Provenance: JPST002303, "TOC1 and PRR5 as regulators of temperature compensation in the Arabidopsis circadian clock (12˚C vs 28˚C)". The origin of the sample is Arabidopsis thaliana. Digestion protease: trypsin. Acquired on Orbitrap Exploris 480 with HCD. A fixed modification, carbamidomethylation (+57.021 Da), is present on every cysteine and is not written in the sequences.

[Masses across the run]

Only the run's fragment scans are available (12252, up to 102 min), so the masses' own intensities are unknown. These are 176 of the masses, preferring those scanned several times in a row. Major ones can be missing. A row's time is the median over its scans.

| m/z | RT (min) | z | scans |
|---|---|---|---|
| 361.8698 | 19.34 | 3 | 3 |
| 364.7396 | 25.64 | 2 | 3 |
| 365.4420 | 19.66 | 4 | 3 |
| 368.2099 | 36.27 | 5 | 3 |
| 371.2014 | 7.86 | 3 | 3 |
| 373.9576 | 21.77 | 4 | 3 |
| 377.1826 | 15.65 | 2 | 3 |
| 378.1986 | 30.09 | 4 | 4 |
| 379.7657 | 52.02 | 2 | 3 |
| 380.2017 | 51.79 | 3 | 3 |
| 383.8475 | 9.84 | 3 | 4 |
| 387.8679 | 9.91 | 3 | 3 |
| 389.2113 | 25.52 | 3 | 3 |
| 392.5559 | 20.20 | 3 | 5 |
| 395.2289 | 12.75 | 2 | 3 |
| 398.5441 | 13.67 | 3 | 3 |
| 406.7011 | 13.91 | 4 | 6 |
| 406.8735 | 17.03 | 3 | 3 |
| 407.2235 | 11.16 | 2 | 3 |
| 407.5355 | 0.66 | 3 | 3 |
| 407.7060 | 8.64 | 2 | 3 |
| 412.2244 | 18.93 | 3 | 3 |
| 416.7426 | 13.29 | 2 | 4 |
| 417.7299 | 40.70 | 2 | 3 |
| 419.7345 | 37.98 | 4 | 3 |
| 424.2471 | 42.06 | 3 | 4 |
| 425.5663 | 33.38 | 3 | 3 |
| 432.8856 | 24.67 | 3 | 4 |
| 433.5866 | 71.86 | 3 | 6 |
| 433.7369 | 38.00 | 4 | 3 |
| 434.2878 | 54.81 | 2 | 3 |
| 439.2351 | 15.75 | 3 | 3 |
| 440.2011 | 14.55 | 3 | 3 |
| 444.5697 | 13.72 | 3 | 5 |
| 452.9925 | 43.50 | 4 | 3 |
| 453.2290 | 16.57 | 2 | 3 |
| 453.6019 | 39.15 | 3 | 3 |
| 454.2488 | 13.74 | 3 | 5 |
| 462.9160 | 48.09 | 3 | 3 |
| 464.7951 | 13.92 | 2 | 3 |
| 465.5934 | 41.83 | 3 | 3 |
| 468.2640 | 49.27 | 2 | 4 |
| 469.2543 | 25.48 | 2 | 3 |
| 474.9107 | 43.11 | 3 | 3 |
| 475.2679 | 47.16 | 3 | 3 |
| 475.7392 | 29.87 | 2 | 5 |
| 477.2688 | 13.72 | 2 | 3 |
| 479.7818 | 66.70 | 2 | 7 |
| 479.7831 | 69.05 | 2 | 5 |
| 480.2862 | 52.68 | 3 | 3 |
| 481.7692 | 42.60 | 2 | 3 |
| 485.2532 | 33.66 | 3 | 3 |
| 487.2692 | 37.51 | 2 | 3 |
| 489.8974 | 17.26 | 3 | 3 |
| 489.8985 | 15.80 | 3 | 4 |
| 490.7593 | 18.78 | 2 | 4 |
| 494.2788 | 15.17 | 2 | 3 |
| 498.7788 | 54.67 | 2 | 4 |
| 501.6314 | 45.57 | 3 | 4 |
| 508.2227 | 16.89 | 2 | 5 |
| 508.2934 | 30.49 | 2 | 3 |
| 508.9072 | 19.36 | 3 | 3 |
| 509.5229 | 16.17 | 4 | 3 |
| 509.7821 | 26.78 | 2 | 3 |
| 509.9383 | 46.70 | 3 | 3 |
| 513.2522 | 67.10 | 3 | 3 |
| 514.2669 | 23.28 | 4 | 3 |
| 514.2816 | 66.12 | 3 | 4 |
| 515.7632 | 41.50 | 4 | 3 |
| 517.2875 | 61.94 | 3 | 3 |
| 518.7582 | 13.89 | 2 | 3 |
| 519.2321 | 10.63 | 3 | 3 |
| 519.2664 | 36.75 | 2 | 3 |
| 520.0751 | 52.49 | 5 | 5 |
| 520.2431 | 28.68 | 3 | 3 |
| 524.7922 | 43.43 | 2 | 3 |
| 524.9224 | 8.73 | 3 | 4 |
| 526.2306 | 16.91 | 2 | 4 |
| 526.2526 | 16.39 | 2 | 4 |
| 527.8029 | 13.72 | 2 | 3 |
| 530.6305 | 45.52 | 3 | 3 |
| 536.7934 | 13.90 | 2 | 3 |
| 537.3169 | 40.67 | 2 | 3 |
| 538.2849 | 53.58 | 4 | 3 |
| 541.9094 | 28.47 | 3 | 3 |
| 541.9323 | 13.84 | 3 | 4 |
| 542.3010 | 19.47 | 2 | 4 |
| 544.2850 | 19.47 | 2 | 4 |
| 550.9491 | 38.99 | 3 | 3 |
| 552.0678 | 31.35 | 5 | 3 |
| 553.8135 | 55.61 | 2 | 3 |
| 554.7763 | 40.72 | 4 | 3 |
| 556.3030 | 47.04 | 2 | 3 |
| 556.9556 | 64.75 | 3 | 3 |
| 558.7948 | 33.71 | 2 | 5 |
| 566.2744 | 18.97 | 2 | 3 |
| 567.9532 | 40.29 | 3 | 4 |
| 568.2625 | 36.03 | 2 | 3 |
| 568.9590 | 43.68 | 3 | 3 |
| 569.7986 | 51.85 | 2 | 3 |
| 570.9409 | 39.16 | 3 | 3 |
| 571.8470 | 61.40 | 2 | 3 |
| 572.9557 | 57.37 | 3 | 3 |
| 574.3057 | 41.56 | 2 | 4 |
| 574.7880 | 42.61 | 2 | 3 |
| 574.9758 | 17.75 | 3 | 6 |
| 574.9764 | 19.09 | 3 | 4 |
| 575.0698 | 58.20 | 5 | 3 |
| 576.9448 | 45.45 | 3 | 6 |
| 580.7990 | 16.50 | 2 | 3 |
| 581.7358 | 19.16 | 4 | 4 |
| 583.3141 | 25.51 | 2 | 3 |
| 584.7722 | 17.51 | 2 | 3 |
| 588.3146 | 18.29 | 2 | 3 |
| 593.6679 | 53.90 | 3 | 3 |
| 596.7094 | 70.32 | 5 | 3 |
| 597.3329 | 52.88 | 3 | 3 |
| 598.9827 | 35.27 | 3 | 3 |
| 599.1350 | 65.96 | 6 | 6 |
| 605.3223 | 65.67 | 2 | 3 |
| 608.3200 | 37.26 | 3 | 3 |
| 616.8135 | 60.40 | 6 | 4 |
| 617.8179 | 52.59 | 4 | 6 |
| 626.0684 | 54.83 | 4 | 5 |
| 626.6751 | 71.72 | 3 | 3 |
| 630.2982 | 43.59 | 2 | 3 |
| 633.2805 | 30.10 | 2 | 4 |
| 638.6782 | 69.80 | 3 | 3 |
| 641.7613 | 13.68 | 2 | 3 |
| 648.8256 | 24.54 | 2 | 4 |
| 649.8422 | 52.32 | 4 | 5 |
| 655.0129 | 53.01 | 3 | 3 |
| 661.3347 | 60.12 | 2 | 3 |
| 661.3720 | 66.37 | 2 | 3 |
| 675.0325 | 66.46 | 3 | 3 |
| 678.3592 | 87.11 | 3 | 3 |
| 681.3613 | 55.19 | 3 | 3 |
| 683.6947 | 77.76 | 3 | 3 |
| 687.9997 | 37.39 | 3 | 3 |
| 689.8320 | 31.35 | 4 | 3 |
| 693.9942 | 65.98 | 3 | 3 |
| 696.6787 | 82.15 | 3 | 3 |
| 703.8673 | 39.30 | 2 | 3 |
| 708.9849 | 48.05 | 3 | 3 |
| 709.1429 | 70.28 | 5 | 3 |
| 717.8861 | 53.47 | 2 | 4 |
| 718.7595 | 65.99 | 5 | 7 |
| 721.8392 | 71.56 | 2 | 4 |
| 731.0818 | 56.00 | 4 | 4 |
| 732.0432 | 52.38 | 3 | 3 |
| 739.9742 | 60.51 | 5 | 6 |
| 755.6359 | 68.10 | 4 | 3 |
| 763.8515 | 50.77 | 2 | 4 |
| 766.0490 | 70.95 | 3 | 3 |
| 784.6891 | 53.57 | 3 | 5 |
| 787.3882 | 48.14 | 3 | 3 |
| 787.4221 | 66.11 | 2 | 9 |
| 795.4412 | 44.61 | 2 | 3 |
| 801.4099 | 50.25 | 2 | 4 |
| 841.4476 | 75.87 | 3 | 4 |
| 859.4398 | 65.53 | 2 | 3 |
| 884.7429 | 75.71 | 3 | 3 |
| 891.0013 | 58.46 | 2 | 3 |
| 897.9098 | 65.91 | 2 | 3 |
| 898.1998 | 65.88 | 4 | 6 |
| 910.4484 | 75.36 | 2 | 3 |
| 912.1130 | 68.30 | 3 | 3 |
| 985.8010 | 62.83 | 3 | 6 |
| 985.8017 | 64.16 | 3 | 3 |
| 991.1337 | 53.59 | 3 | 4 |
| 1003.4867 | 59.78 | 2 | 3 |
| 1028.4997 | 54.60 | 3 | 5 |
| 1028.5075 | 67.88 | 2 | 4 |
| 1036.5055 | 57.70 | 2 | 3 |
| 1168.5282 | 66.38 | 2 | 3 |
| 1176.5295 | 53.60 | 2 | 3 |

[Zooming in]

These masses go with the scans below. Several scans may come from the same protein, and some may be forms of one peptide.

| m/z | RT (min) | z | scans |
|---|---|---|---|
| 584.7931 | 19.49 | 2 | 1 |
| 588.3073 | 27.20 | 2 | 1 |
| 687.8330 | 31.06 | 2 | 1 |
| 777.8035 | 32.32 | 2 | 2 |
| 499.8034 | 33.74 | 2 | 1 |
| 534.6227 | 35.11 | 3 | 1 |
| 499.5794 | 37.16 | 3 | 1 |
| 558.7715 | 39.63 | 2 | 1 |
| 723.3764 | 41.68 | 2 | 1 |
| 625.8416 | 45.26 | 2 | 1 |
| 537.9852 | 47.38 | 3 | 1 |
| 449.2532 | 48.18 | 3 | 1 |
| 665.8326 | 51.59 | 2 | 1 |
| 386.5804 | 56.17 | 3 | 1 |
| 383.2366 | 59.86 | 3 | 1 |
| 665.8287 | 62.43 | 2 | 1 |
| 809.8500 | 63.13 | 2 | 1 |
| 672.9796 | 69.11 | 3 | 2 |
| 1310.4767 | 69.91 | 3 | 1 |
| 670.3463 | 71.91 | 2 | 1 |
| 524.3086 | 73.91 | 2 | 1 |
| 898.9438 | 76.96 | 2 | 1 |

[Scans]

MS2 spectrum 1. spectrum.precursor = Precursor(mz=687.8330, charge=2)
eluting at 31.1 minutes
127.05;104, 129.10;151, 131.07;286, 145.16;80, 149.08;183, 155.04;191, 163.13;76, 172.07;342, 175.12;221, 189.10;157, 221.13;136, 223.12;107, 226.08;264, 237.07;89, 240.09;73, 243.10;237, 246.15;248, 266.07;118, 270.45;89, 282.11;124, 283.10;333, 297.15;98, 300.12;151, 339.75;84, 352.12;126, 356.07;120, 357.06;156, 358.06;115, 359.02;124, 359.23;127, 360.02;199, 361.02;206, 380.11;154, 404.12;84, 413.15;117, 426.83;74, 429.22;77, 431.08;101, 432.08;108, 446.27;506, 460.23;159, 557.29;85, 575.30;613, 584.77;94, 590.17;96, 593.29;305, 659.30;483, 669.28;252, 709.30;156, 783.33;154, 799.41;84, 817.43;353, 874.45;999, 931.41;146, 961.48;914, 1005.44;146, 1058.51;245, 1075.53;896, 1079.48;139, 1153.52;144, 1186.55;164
Identified fragments: b2-NH3 (155.04), b2 (172.07), y1 (175.12), internal NQ (243.10), y2 (246.15), b3-H2O (282.11), b3-NH3 (283.10), b3 (300.12), y3 (359.23), y8-NH3²⁺ (429.22), y4 (446.27), y5-H2O (557.29), y5 (575.30), y11-H2O²⁺ (593.29), b8-NH3 (783.33), y7-H2O (799.41), y7 (817.43), y8 (874.45), y9 (961.48), y10 (1075.53), y11-NH3 (1186.55)
First choice: GNQNSGEIESLAR
Assignment confidence: 99%

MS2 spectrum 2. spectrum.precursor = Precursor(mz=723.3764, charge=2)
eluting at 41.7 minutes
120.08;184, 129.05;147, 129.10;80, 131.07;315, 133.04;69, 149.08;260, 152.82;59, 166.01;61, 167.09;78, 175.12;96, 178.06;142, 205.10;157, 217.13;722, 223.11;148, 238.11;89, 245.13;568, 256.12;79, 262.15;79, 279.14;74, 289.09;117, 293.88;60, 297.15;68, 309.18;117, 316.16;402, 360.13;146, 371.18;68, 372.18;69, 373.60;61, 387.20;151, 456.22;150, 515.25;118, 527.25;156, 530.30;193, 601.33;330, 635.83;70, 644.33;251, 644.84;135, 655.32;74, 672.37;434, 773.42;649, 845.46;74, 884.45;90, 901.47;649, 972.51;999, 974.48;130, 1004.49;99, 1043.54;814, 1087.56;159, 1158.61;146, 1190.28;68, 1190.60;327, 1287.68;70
Identified fragments: F immonium (120.08), y1 (175.12), internal PF-CO (217.13), b3-H2O (238.11), internal PF (245.13), b3 (256.12), internal PFA (316.16), internal AAQT (372.18), internal PFAA (387.20), b5-H2O (456.22), b6-H2O (527.25), y5 (530.30), y6 (601.33), y13-NH3²⁺ (635.83), y13²⁺ (644.33), y7 (672.37), y8 (773.42), y9-NH3 (884.45), y9 (901.47), y10 (972.51), y11 (1043.54), y12 (1190.60)
First choice: GTPFAAQTAAGNAIR
Assignment confidence: 99%

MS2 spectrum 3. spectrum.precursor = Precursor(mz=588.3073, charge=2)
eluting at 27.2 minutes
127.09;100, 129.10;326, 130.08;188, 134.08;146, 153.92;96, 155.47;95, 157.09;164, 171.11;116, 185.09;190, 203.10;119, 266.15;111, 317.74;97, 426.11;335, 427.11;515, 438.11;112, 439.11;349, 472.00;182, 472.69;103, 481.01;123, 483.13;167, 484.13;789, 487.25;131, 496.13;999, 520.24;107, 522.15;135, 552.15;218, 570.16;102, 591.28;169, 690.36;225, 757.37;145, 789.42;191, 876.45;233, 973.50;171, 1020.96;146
Identified fragments: y1-H2O (129.10), y1-NH3 (130.08), b2-H2O (185.09), b2 (203.10), y9²⁺ (487.25), y4 (520.24), y5 (591.28), y6 (690.36), y7 (789.42), y8 (876.45), y9 (973.50)
First choice: TTPSVVAMNQK
Assignment confidence: 99%

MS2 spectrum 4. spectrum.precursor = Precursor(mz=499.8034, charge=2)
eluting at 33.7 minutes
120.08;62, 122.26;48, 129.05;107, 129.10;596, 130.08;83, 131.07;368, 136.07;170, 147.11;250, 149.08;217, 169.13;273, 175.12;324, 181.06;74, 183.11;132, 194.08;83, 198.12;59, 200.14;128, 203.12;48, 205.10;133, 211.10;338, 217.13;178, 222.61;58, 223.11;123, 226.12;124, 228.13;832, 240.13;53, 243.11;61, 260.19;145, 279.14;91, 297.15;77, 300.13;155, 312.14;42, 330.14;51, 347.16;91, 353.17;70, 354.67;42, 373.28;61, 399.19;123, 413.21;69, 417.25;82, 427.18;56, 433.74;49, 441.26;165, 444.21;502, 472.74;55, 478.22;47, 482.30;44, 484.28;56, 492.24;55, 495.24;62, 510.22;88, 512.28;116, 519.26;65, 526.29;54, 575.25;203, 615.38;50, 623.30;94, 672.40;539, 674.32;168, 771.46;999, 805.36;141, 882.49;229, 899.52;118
Identified fragments: y1-H2O (129.10), y1-NH3 (130.08), y1 (147.11), a2 (200.14), b2-NH3 (211.10), b2 (228.13), y2 (260.19), internal GNQ (300.13), y3 (373.28), internal QVGN (399.19), internal GNQI (413.21), y6 (672.40), y7 (771.46), y8-NH3 (882.49), y8 (899.52)
First choice: VQVGNQILK
Assignment confidence: 99%

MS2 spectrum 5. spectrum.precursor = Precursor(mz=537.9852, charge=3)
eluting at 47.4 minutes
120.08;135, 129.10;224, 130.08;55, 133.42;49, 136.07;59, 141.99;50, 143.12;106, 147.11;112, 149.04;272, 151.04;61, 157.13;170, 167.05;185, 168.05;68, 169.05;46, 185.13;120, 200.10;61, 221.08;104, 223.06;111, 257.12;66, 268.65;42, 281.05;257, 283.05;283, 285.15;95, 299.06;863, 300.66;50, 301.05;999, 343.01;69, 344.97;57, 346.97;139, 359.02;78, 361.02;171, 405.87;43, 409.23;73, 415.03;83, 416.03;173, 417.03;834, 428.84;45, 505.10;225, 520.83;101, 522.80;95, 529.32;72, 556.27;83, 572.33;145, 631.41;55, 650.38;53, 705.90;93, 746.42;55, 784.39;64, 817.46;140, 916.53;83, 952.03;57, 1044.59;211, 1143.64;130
Identified fragments: y1-H2O (129.10), y1-NH3 (130.08), y1 (147.11), a2 (157.13), b2 (185.13), y8²⁺ (409.23), y11²⁺ (522.80), y12²⁺ (572.33), y6 (631.41), y14²⁺ (650.38), y15-NH3²⁺ (705.90), y7 (746.42), y8 (817.46), y9 (916.53), y11 (1044.59), y12 (1143.64)
First choice: IAQGVVGAVADKGSVLK
Assignment confidence: 99%

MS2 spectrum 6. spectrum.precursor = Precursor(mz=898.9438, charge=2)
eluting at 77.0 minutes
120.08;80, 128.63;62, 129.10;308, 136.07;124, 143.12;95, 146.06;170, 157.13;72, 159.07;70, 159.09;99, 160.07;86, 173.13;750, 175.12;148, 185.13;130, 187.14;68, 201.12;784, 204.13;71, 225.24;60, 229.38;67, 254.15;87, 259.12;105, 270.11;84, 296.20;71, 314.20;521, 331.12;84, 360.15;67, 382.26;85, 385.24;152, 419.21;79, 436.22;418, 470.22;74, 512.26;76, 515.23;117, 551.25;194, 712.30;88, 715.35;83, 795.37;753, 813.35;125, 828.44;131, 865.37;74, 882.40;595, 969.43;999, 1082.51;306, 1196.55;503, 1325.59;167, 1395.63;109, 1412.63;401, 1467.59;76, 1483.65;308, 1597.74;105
Identified fragments: F immonium (120.08), internal IA-CO (157.13), internal AS (159.07), a2 (173.13), y1 (175.12), internal IA (185.13), b2 (201.12), b3-H2O (296.20), b3 (314.20), internal SEN (331.12), internal PFD (360.15), b4 (385.24), y3 (436.22), y4 (551.25), b7 (715.35), y6 (795.37), b8 (828.44), y7-NH3 (865.37), y7 (882.40), y8 (969.43), y9 (1082.51), y10 (1196.55), y11 (1325.59), y12 (1412.63), y13 (1483.65)
First choice: SIIASENLSSPFDFNR
Assignment confidence: 99%

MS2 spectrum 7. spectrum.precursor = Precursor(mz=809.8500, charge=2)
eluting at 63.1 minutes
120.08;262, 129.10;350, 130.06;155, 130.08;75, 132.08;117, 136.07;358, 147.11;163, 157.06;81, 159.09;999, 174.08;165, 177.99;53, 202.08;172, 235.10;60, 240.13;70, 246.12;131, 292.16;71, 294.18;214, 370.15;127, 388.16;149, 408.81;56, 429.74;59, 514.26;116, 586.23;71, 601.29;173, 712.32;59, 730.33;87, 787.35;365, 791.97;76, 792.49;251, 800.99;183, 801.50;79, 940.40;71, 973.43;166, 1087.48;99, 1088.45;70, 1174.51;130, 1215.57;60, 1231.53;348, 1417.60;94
Identified fragments: F immonium (120.08), y1-H2O (129.10), y1-NH3 (130.08), Y immonium (136.07), y1 (147.11), W immonium (159.09), a2 (174.08), b2 (202.08), y2 (294.18), b3-H2O (370.15), b3 (388.16), y4 (514.26), y5 (601.29), y6-H2O (712.32), y6 (730.33), y7 (787.35), y8 (973.43), y9 (1087.48), y10 (1174.51), y11 (1231.53), y12 (1417.60)
First choice: NSWGSNWGESGYFK
Assignment confidence: 99%

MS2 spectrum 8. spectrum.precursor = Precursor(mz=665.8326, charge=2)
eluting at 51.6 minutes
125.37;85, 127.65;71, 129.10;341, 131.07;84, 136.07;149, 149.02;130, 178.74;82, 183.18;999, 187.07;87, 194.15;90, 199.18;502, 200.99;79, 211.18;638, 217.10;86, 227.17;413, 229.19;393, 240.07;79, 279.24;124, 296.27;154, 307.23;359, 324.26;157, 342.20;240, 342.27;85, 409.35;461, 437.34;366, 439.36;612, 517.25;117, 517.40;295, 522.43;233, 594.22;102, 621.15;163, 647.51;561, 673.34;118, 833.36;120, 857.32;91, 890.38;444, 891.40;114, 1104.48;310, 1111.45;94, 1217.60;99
Identified fragments: a2 (199.18), b2 (227.17), b3 (342.20), y5 (517.25), y7 (673.34), y8 (833.36), y9 (890.38), y11 (1104.48)
First choice: ILDVGCGVGGPMR
Assignment confidence: 90%

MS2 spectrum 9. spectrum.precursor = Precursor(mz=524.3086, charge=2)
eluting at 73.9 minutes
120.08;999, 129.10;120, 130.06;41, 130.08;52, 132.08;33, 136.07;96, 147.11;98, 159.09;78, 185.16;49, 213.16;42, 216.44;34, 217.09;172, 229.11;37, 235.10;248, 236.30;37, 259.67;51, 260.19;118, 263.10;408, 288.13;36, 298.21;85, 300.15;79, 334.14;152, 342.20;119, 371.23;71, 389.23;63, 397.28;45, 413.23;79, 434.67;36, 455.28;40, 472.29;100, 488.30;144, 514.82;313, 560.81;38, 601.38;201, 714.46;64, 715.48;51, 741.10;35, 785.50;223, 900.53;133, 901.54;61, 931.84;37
Identified fragments: F immonium (120.08), y1-H2O (129.10), y1-NH3 (130.08), y1 (147.11), internal LV-CO (185.16), internal LV (213.16), internal VE (229.11), a2 (235.10), y2 (260.19), b2 (263.10), internal ALL (298.21), internal DAL (300.15), b3 (334.14), internal LVE (342.20), y3-H2O (371.23), y3 (389.23), internal ALLV (397.28), internal DALL (413.23), internal LLVE (455.28), y4 (488.30), y5 (601.38), y6 (714.46), y7 (785.50), y8 (900.53)
First choice: FDALLVELK
Assignment confidence: 99%

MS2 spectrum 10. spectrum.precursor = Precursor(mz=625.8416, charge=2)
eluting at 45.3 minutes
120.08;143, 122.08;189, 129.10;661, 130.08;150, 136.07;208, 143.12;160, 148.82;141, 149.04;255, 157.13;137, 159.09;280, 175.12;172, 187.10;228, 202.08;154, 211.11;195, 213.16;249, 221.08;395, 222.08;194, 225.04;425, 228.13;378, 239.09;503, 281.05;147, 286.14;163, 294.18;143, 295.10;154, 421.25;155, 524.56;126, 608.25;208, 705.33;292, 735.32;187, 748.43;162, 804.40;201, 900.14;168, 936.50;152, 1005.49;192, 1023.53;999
Identified fragments: F immonium (120.08), y1 (175.12), b2-NH3 (211.11), b2 (228.13), y3 (421.25), y6 (748.43), y8 (936.50), y9 (1023.53)
First choice: VQSSTVEVFVR
Assignment confidence: 99%

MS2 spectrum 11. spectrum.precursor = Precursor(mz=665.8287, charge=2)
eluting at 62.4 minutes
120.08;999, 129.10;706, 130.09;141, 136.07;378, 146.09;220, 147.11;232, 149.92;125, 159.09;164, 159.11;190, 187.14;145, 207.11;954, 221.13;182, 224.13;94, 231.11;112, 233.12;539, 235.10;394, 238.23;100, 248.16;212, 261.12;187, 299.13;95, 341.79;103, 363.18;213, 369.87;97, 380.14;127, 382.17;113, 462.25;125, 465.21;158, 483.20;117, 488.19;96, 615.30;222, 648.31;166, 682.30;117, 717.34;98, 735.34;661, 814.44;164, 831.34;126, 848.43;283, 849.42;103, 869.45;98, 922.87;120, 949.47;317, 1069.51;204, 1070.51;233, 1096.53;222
Identified fragments: F immonium (120.08), y1-H2O (129.10), y1-NH3 (130.09), y1 (147.11), a2 (207.11), b2 (235.10), y2 (248.16), y3 (363.18), b3 (382.17), y4 (462.25), b4-H2O (465.21), y6 (648.31), y7-H2O (717.34), y7 (735.34), y8 (848.43), y9 (949.47), y10 (1096.53)
First choice: SFFTISGEVDTK
Assignment confidence: 99%

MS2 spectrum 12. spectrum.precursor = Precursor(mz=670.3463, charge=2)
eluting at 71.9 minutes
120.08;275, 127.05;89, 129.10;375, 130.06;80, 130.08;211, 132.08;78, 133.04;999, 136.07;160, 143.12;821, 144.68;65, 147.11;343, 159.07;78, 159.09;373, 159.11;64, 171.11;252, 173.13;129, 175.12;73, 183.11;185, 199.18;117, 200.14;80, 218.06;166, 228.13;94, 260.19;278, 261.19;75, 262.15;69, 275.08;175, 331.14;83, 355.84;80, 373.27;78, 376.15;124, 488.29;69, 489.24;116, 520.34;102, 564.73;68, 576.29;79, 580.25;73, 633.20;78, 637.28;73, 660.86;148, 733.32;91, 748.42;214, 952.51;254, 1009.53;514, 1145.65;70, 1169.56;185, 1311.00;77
Identified fragments: F immonium (120.08), y1-H2O (129.10), y1-NH3 (130.08), C(cam) immonium (133.04), a2 (143.12), y1 (147.11), b2 (171.11), internal CG (218.06), y2 (260.19), internal CGG (275.08), b3 (331.14), y3 (373.27), internal FNN (376.15), internal NNFI (489.24), y4 (520.34), y6 (748.42), y8 (952.51), y9 (1009.53), y10 (1169.56)
First choice: GLCGGFNNFIIK
Assignment confidence: 99%

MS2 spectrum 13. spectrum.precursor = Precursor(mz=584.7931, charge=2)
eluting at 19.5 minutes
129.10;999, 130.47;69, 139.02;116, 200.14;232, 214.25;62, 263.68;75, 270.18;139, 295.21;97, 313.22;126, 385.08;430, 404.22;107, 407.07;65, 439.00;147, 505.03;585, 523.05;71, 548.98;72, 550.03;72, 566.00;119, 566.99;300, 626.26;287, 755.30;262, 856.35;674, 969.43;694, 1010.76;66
Identified fragments: b2 (200.14), b3-H2O (295.21), b3 (313.22), y5 (626.26), y6 (755.30), y7 (856.35), y8 (969.43)
First choice: AKLTEGCSFR
Assignment confidence: 90%

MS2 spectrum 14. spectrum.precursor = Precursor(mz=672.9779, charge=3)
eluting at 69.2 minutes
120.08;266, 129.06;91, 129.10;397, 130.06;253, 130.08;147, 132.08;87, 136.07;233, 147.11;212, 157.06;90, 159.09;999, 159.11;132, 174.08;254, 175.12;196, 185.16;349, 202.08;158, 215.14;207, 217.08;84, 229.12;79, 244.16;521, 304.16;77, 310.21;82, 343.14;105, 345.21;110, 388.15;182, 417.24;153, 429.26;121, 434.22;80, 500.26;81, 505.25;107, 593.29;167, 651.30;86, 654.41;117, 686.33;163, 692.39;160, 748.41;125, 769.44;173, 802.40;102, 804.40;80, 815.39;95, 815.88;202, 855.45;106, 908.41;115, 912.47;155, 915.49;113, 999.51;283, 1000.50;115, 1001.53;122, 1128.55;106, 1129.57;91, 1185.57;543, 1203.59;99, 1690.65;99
Against scan 7, the neutral mass is about 398.23 Da heavier. Shared peaks include scan 7's b2 and b3. Shifted by that mass: that scan's y2 to 692.39 (y5 here), y4 to 912.47 (y7 here), y5 to 999.51 (y8 here), y6 to 1128.55 (y9 here), y7 to 1185.57 (y10 here).
Identified fragments: F immonium (120.08), Y immonium (136.07), W immonium (159.09), a2 (174.08), y1 (175.12), b2 (202.08), internal ES (217.08), y2 (304.16), b3 (388.15), y3 (417.24), y8²⁺ (500.26), y10²⁺ (593.29), y11²⁺ (686.33), y5 (692.39), y14²⁺ (815.39), y6 (855.45), y15²⁺ (908.41), y7 (912.47), y8 (999.51), y9 (1128.55), y10 (1185.57)
First choice: NSWGSNWGESGYFKLER
Assignment confidence: 99%

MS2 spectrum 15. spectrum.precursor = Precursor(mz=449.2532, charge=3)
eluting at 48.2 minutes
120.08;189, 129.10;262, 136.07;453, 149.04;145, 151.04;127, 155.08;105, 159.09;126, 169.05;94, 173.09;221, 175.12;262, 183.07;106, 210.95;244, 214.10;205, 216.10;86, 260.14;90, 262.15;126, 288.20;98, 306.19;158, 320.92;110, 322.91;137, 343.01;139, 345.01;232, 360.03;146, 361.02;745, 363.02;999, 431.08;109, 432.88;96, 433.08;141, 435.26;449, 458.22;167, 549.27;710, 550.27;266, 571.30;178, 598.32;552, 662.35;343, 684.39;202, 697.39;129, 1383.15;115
Identified fragments: W immonium (159.09), a2 (173.09), y1 (175.12), b2-H2O (183.07), y3-NH3²⁺ (216.10), y2 (262.15), b4 (458.22), y4 (549.27), b5 (571.30), y5 (662.35), b6 (684.39)
First choice: AEKEIIITWSR
Assignment confidence: 99%

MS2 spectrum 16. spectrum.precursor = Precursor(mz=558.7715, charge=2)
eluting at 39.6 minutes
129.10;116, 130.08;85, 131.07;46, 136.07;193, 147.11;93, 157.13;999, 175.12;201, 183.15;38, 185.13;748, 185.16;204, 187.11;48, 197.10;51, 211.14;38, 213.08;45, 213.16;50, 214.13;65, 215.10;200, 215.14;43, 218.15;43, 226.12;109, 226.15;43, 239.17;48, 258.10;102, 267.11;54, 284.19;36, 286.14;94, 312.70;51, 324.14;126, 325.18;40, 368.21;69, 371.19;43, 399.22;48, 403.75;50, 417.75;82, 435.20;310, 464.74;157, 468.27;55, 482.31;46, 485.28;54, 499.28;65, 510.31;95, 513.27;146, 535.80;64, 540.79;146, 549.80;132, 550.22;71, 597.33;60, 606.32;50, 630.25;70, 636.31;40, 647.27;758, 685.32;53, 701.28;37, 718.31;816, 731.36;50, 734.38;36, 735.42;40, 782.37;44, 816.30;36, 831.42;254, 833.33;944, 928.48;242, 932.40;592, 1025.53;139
Identified fragments: a2 (157.13), y1 (175.12), b2 (185.13), internal LV-CO (185.16), internal VD-CO (187.11), internal PD (213.08), internal LV (213.16), internal VD (215.10), b3 (284.19), internal VDA (286.14), y5²⁺ (324.14), b4 (399.22), y3 (435.20), y4 (550.22), y5-NH3 (630.25), y5 (647.27), y6-NH3 (701.28), y6 (718.31), y7-NH3 (816.30), y7 (833.33), y8 (932.40)
First choice: ALVDAPDMER
Assignment confidence: 99%

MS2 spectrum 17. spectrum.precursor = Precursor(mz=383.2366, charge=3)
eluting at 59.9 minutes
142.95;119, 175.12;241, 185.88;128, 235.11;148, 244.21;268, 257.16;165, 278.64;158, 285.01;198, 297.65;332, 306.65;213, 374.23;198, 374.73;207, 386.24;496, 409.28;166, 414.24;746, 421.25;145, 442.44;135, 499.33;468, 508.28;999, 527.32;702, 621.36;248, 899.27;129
Identified fragments: y1 (175.12), internal SF (235.11), y2-NH3 (257.16), a4 (386.24), b4 (414.24), y3 (421.25), a5 (499.33), y4 (508.28), b5 (527.32), y5 (621.36)
First choice: RSGILLSFVR
Assignment confidence: 99%

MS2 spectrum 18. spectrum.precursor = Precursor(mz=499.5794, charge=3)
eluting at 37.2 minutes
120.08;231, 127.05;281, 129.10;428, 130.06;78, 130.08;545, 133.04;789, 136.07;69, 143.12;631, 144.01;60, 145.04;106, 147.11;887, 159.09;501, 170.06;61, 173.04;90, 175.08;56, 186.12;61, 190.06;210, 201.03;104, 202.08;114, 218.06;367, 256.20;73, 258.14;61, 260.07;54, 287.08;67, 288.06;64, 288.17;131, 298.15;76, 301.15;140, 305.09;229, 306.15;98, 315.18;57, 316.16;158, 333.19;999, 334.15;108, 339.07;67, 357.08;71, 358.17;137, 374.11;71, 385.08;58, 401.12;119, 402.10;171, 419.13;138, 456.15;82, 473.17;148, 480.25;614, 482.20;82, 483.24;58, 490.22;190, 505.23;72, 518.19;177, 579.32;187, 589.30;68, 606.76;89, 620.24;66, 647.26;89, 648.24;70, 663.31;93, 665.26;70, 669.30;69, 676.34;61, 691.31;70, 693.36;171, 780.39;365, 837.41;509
Identified fragments: no ion series assigned
First choice: none found

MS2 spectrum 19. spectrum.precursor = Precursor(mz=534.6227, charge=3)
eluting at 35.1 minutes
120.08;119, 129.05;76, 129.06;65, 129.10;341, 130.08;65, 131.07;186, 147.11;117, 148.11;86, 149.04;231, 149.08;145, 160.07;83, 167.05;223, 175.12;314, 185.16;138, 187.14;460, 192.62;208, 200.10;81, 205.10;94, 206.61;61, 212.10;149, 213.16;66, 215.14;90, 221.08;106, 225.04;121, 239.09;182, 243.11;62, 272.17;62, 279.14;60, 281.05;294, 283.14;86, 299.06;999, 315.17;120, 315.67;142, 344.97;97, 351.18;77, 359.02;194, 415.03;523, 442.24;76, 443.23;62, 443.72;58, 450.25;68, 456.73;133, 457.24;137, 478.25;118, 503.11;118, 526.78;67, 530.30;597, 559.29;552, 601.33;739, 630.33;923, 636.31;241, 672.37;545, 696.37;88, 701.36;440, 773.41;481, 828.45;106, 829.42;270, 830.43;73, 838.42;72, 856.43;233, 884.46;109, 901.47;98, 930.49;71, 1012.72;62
Relative to scan 2, this peptide measures about 156.11 Da heavier. Shared peaks include scan 2's y1, y5, y6, y7, y8 and y9.
Identified fragments: F immonium (120.08), internal AG (129.06), y1 (175.12), internal AQ (200.10), b4²⁺ (206.61), internal AGN (243.11), b3 (315.17), b6²⁺ (315.67), b7²⁺ (351.18), y9-H2O²⁺ (442.24), b9-H2O²⁺ (456.73), b9-H2O²⁺ isotope (457.24), y5 (530.30), b5 (559.29), y6 (601.33), b6 (630.33), y7 (672.37), b7 (701.36), y8 (773.41), b8 (829.42), y9 (901.47)
First choice: RGTPFAAQTAAGNAIR
Assignment confidence: 99%

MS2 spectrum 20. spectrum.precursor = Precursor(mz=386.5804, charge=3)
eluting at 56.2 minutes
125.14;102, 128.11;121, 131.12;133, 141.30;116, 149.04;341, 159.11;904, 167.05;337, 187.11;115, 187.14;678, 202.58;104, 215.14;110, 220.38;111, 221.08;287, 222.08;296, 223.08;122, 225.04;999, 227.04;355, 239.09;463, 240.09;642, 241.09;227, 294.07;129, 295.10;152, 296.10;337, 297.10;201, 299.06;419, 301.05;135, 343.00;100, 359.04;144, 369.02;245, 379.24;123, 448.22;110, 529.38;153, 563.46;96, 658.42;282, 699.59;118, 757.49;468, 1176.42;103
Identified fragments: a2 (159.11), b2 (187.11), y6²⁺ (379.24), y4 (529.38), y5 (658.42), y6 (757.49)
First choice: SVTIVELIKR
Assignment confidence: 90%

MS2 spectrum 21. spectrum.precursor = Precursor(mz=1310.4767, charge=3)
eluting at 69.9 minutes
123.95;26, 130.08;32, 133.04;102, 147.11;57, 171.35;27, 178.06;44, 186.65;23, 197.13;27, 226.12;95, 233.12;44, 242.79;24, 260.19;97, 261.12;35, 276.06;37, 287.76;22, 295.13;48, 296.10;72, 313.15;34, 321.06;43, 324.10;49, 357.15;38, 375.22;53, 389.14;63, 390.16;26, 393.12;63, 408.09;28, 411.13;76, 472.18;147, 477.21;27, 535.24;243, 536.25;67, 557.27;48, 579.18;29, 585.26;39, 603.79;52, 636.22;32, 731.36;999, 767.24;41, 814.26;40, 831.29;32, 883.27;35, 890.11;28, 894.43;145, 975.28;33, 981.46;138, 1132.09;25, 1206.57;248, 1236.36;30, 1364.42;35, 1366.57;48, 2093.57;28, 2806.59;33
Identified fragments: y1-NH3 (130.08), a1 (133.04), y1 (147.11), internal PV (197.13), internal PQ (226.12), internal PY-CO (233.12), y2 (260.19), internal PY (261.12), internal CD (276.06), internal PQS-H2O (295.13), a2 (296.10), internal PQS (313.15), internal CC (321.06), b2 (324.10), internal PVC (357.15), y3 (375.22), internal CDL (389.14), internal PYE (390.16), b3-H2O (393.12), internal SCC (408.09), b3 (411.13), internal PVCD (472.18), y4 (535.24), internal PVCDL (585.26), y10²⁺ (603.79), b5-H2O (636.22), y6 (731.36), b6 (814.26), y7 (894.43), y8 (981.46), y10 (1206.57)
First choice: CYSWGCCPYESATCCDDGSSCCPQSYPVCDLK
Assignment confidence: 90%

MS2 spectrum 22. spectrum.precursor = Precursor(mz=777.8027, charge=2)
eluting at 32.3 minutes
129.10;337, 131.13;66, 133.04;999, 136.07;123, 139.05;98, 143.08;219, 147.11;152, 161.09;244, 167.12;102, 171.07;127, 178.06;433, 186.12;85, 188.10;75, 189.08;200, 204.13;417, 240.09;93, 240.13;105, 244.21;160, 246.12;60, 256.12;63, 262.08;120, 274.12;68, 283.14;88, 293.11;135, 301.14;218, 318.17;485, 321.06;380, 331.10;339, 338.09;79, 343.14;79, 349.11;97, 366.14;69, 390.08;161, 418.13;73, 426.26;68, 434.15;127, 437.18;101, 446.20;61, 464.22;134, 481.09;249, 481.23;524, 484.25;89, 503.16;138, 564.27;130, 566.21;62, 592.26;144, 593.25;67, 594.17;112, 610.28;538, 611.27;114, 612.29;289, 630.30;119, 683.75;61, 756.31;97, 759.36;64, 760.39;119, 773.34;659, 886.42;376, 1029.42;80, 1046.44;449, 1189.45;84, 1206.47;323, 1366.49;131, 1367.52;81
Identified fragments: y1-H2O (129.10), C(cam) immonium (133.04), Y immonium (136.07), y1 (147.11), a2 (161.09), b2-H2O (171.07), y2-H2O (186.12), b2 (189.08), y2 (204.13), internal CL-CO (246.12), internal TC (262.08), internal CL (274.12), internal YE (293.11), y3-NH3 (301.14), y3 (318.17), internal CC (321.06), b3-H2O (331.10), b3 (349.11), internal CCL (434.15), internal CLY (437.18), internal CCC (481.09), y4 (481.23), y5-H2O (592.26), y5-NH3 (593.25), internal CCCL (594.17), y5 (610.28), y10²⁺ (683.75), y6-NH3 (756.31), y6 (773.34), y7 (886.42), y8-NH3 (1029.42), y8 (1046.44), y9-NH3 (1189.45), y9 (1206.47), y10 (1366.49)
First choice: STCCCLYEYNGK
Assignment confidence: 99%

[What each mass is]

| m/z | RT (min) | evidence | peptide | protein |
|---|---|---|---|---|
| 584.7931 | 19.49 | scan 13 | AKLTEGCSFR | RPS27A (or a close relative) |
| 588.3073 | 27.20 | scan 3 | TTPSVVAMNQK | HSP70-9 |
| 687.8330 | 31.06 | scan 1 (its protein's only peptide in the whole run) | GNQNSGEIESLAR | CYS3 (rests on one peptide) |
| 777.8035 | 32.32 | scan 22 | STCCCLYEYNGK | RD21C |
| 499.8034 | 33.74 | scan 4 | VQVGNQILK | FTIP1 |
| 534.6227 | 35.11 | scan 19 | RGTPFAAQTAAGNAIR | rps11 |
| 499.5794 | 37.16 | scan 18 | no label | - |
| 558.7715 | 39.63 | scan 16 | ALVDAPDMER | RPL14B (or a close relative) |
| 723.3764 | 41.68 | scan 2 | GTPFAAQTAAGNAIR | rps11 |
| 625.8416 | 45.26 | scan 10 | VQSSTVEVFVR | FTIP1 |
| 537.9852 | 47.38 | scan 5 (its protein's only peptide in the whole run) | IAQGVVGAVADKGSVLK | IMPDH (or a close relative) (rests on one peptide) |
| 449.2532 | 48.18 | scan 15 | AEKEIIITWSR | rps19 |
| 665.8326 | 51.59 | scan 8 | ILDVGCGVGGPMR | SMT2 |
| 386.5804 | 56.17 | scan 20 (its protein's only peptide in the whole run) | SVTIVELIKR | hypothetical protein (A0A7G2DUN1) (rests on one peptide) |
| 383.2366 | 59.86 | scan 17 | RSGILLSFVR | rps11 |
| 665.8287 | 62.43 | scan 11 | SFFTISGEVDTK | VDAC1 |
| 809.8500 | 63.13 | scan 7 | NSWGSNWGESGYFK | RD21C |
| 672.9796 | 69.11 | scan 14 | NSWGSNWGESGYFKLER | RD21C |
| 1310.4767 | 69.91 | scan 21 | CYSWGCCPYESATCCDDGSSCCPQSYPVCDLK | RD21C |
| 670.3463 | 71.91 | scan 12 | GLCGGFNNFIIK | ATPC1 |
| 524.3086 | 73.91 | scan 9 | FDALLVELK | At3g52300 |
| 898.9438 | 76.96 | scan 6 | SIIASENLSSPFDFNR | CML13 |

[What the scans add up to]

- Scans 2, 17 and 19: 3 peptides of Small ribosomal subunit protein uS11c (rps11, P56802). These scans cover residues 66-81 and 111-120 of its 138 residues.
- Scans 4 and 10: 2 peptides of FT-interacting protein 1 (FTIP1, Q9FL59). These scans cover residues 112-122 and 244-252 of its 794 residues.
- Scans 7, 14, 21 and 22: 4 peptides of Probable cysteine protease RD21C (RD21C, Q9LT78). These scans cover residues 310-326 and 373-416 of its 452 residues.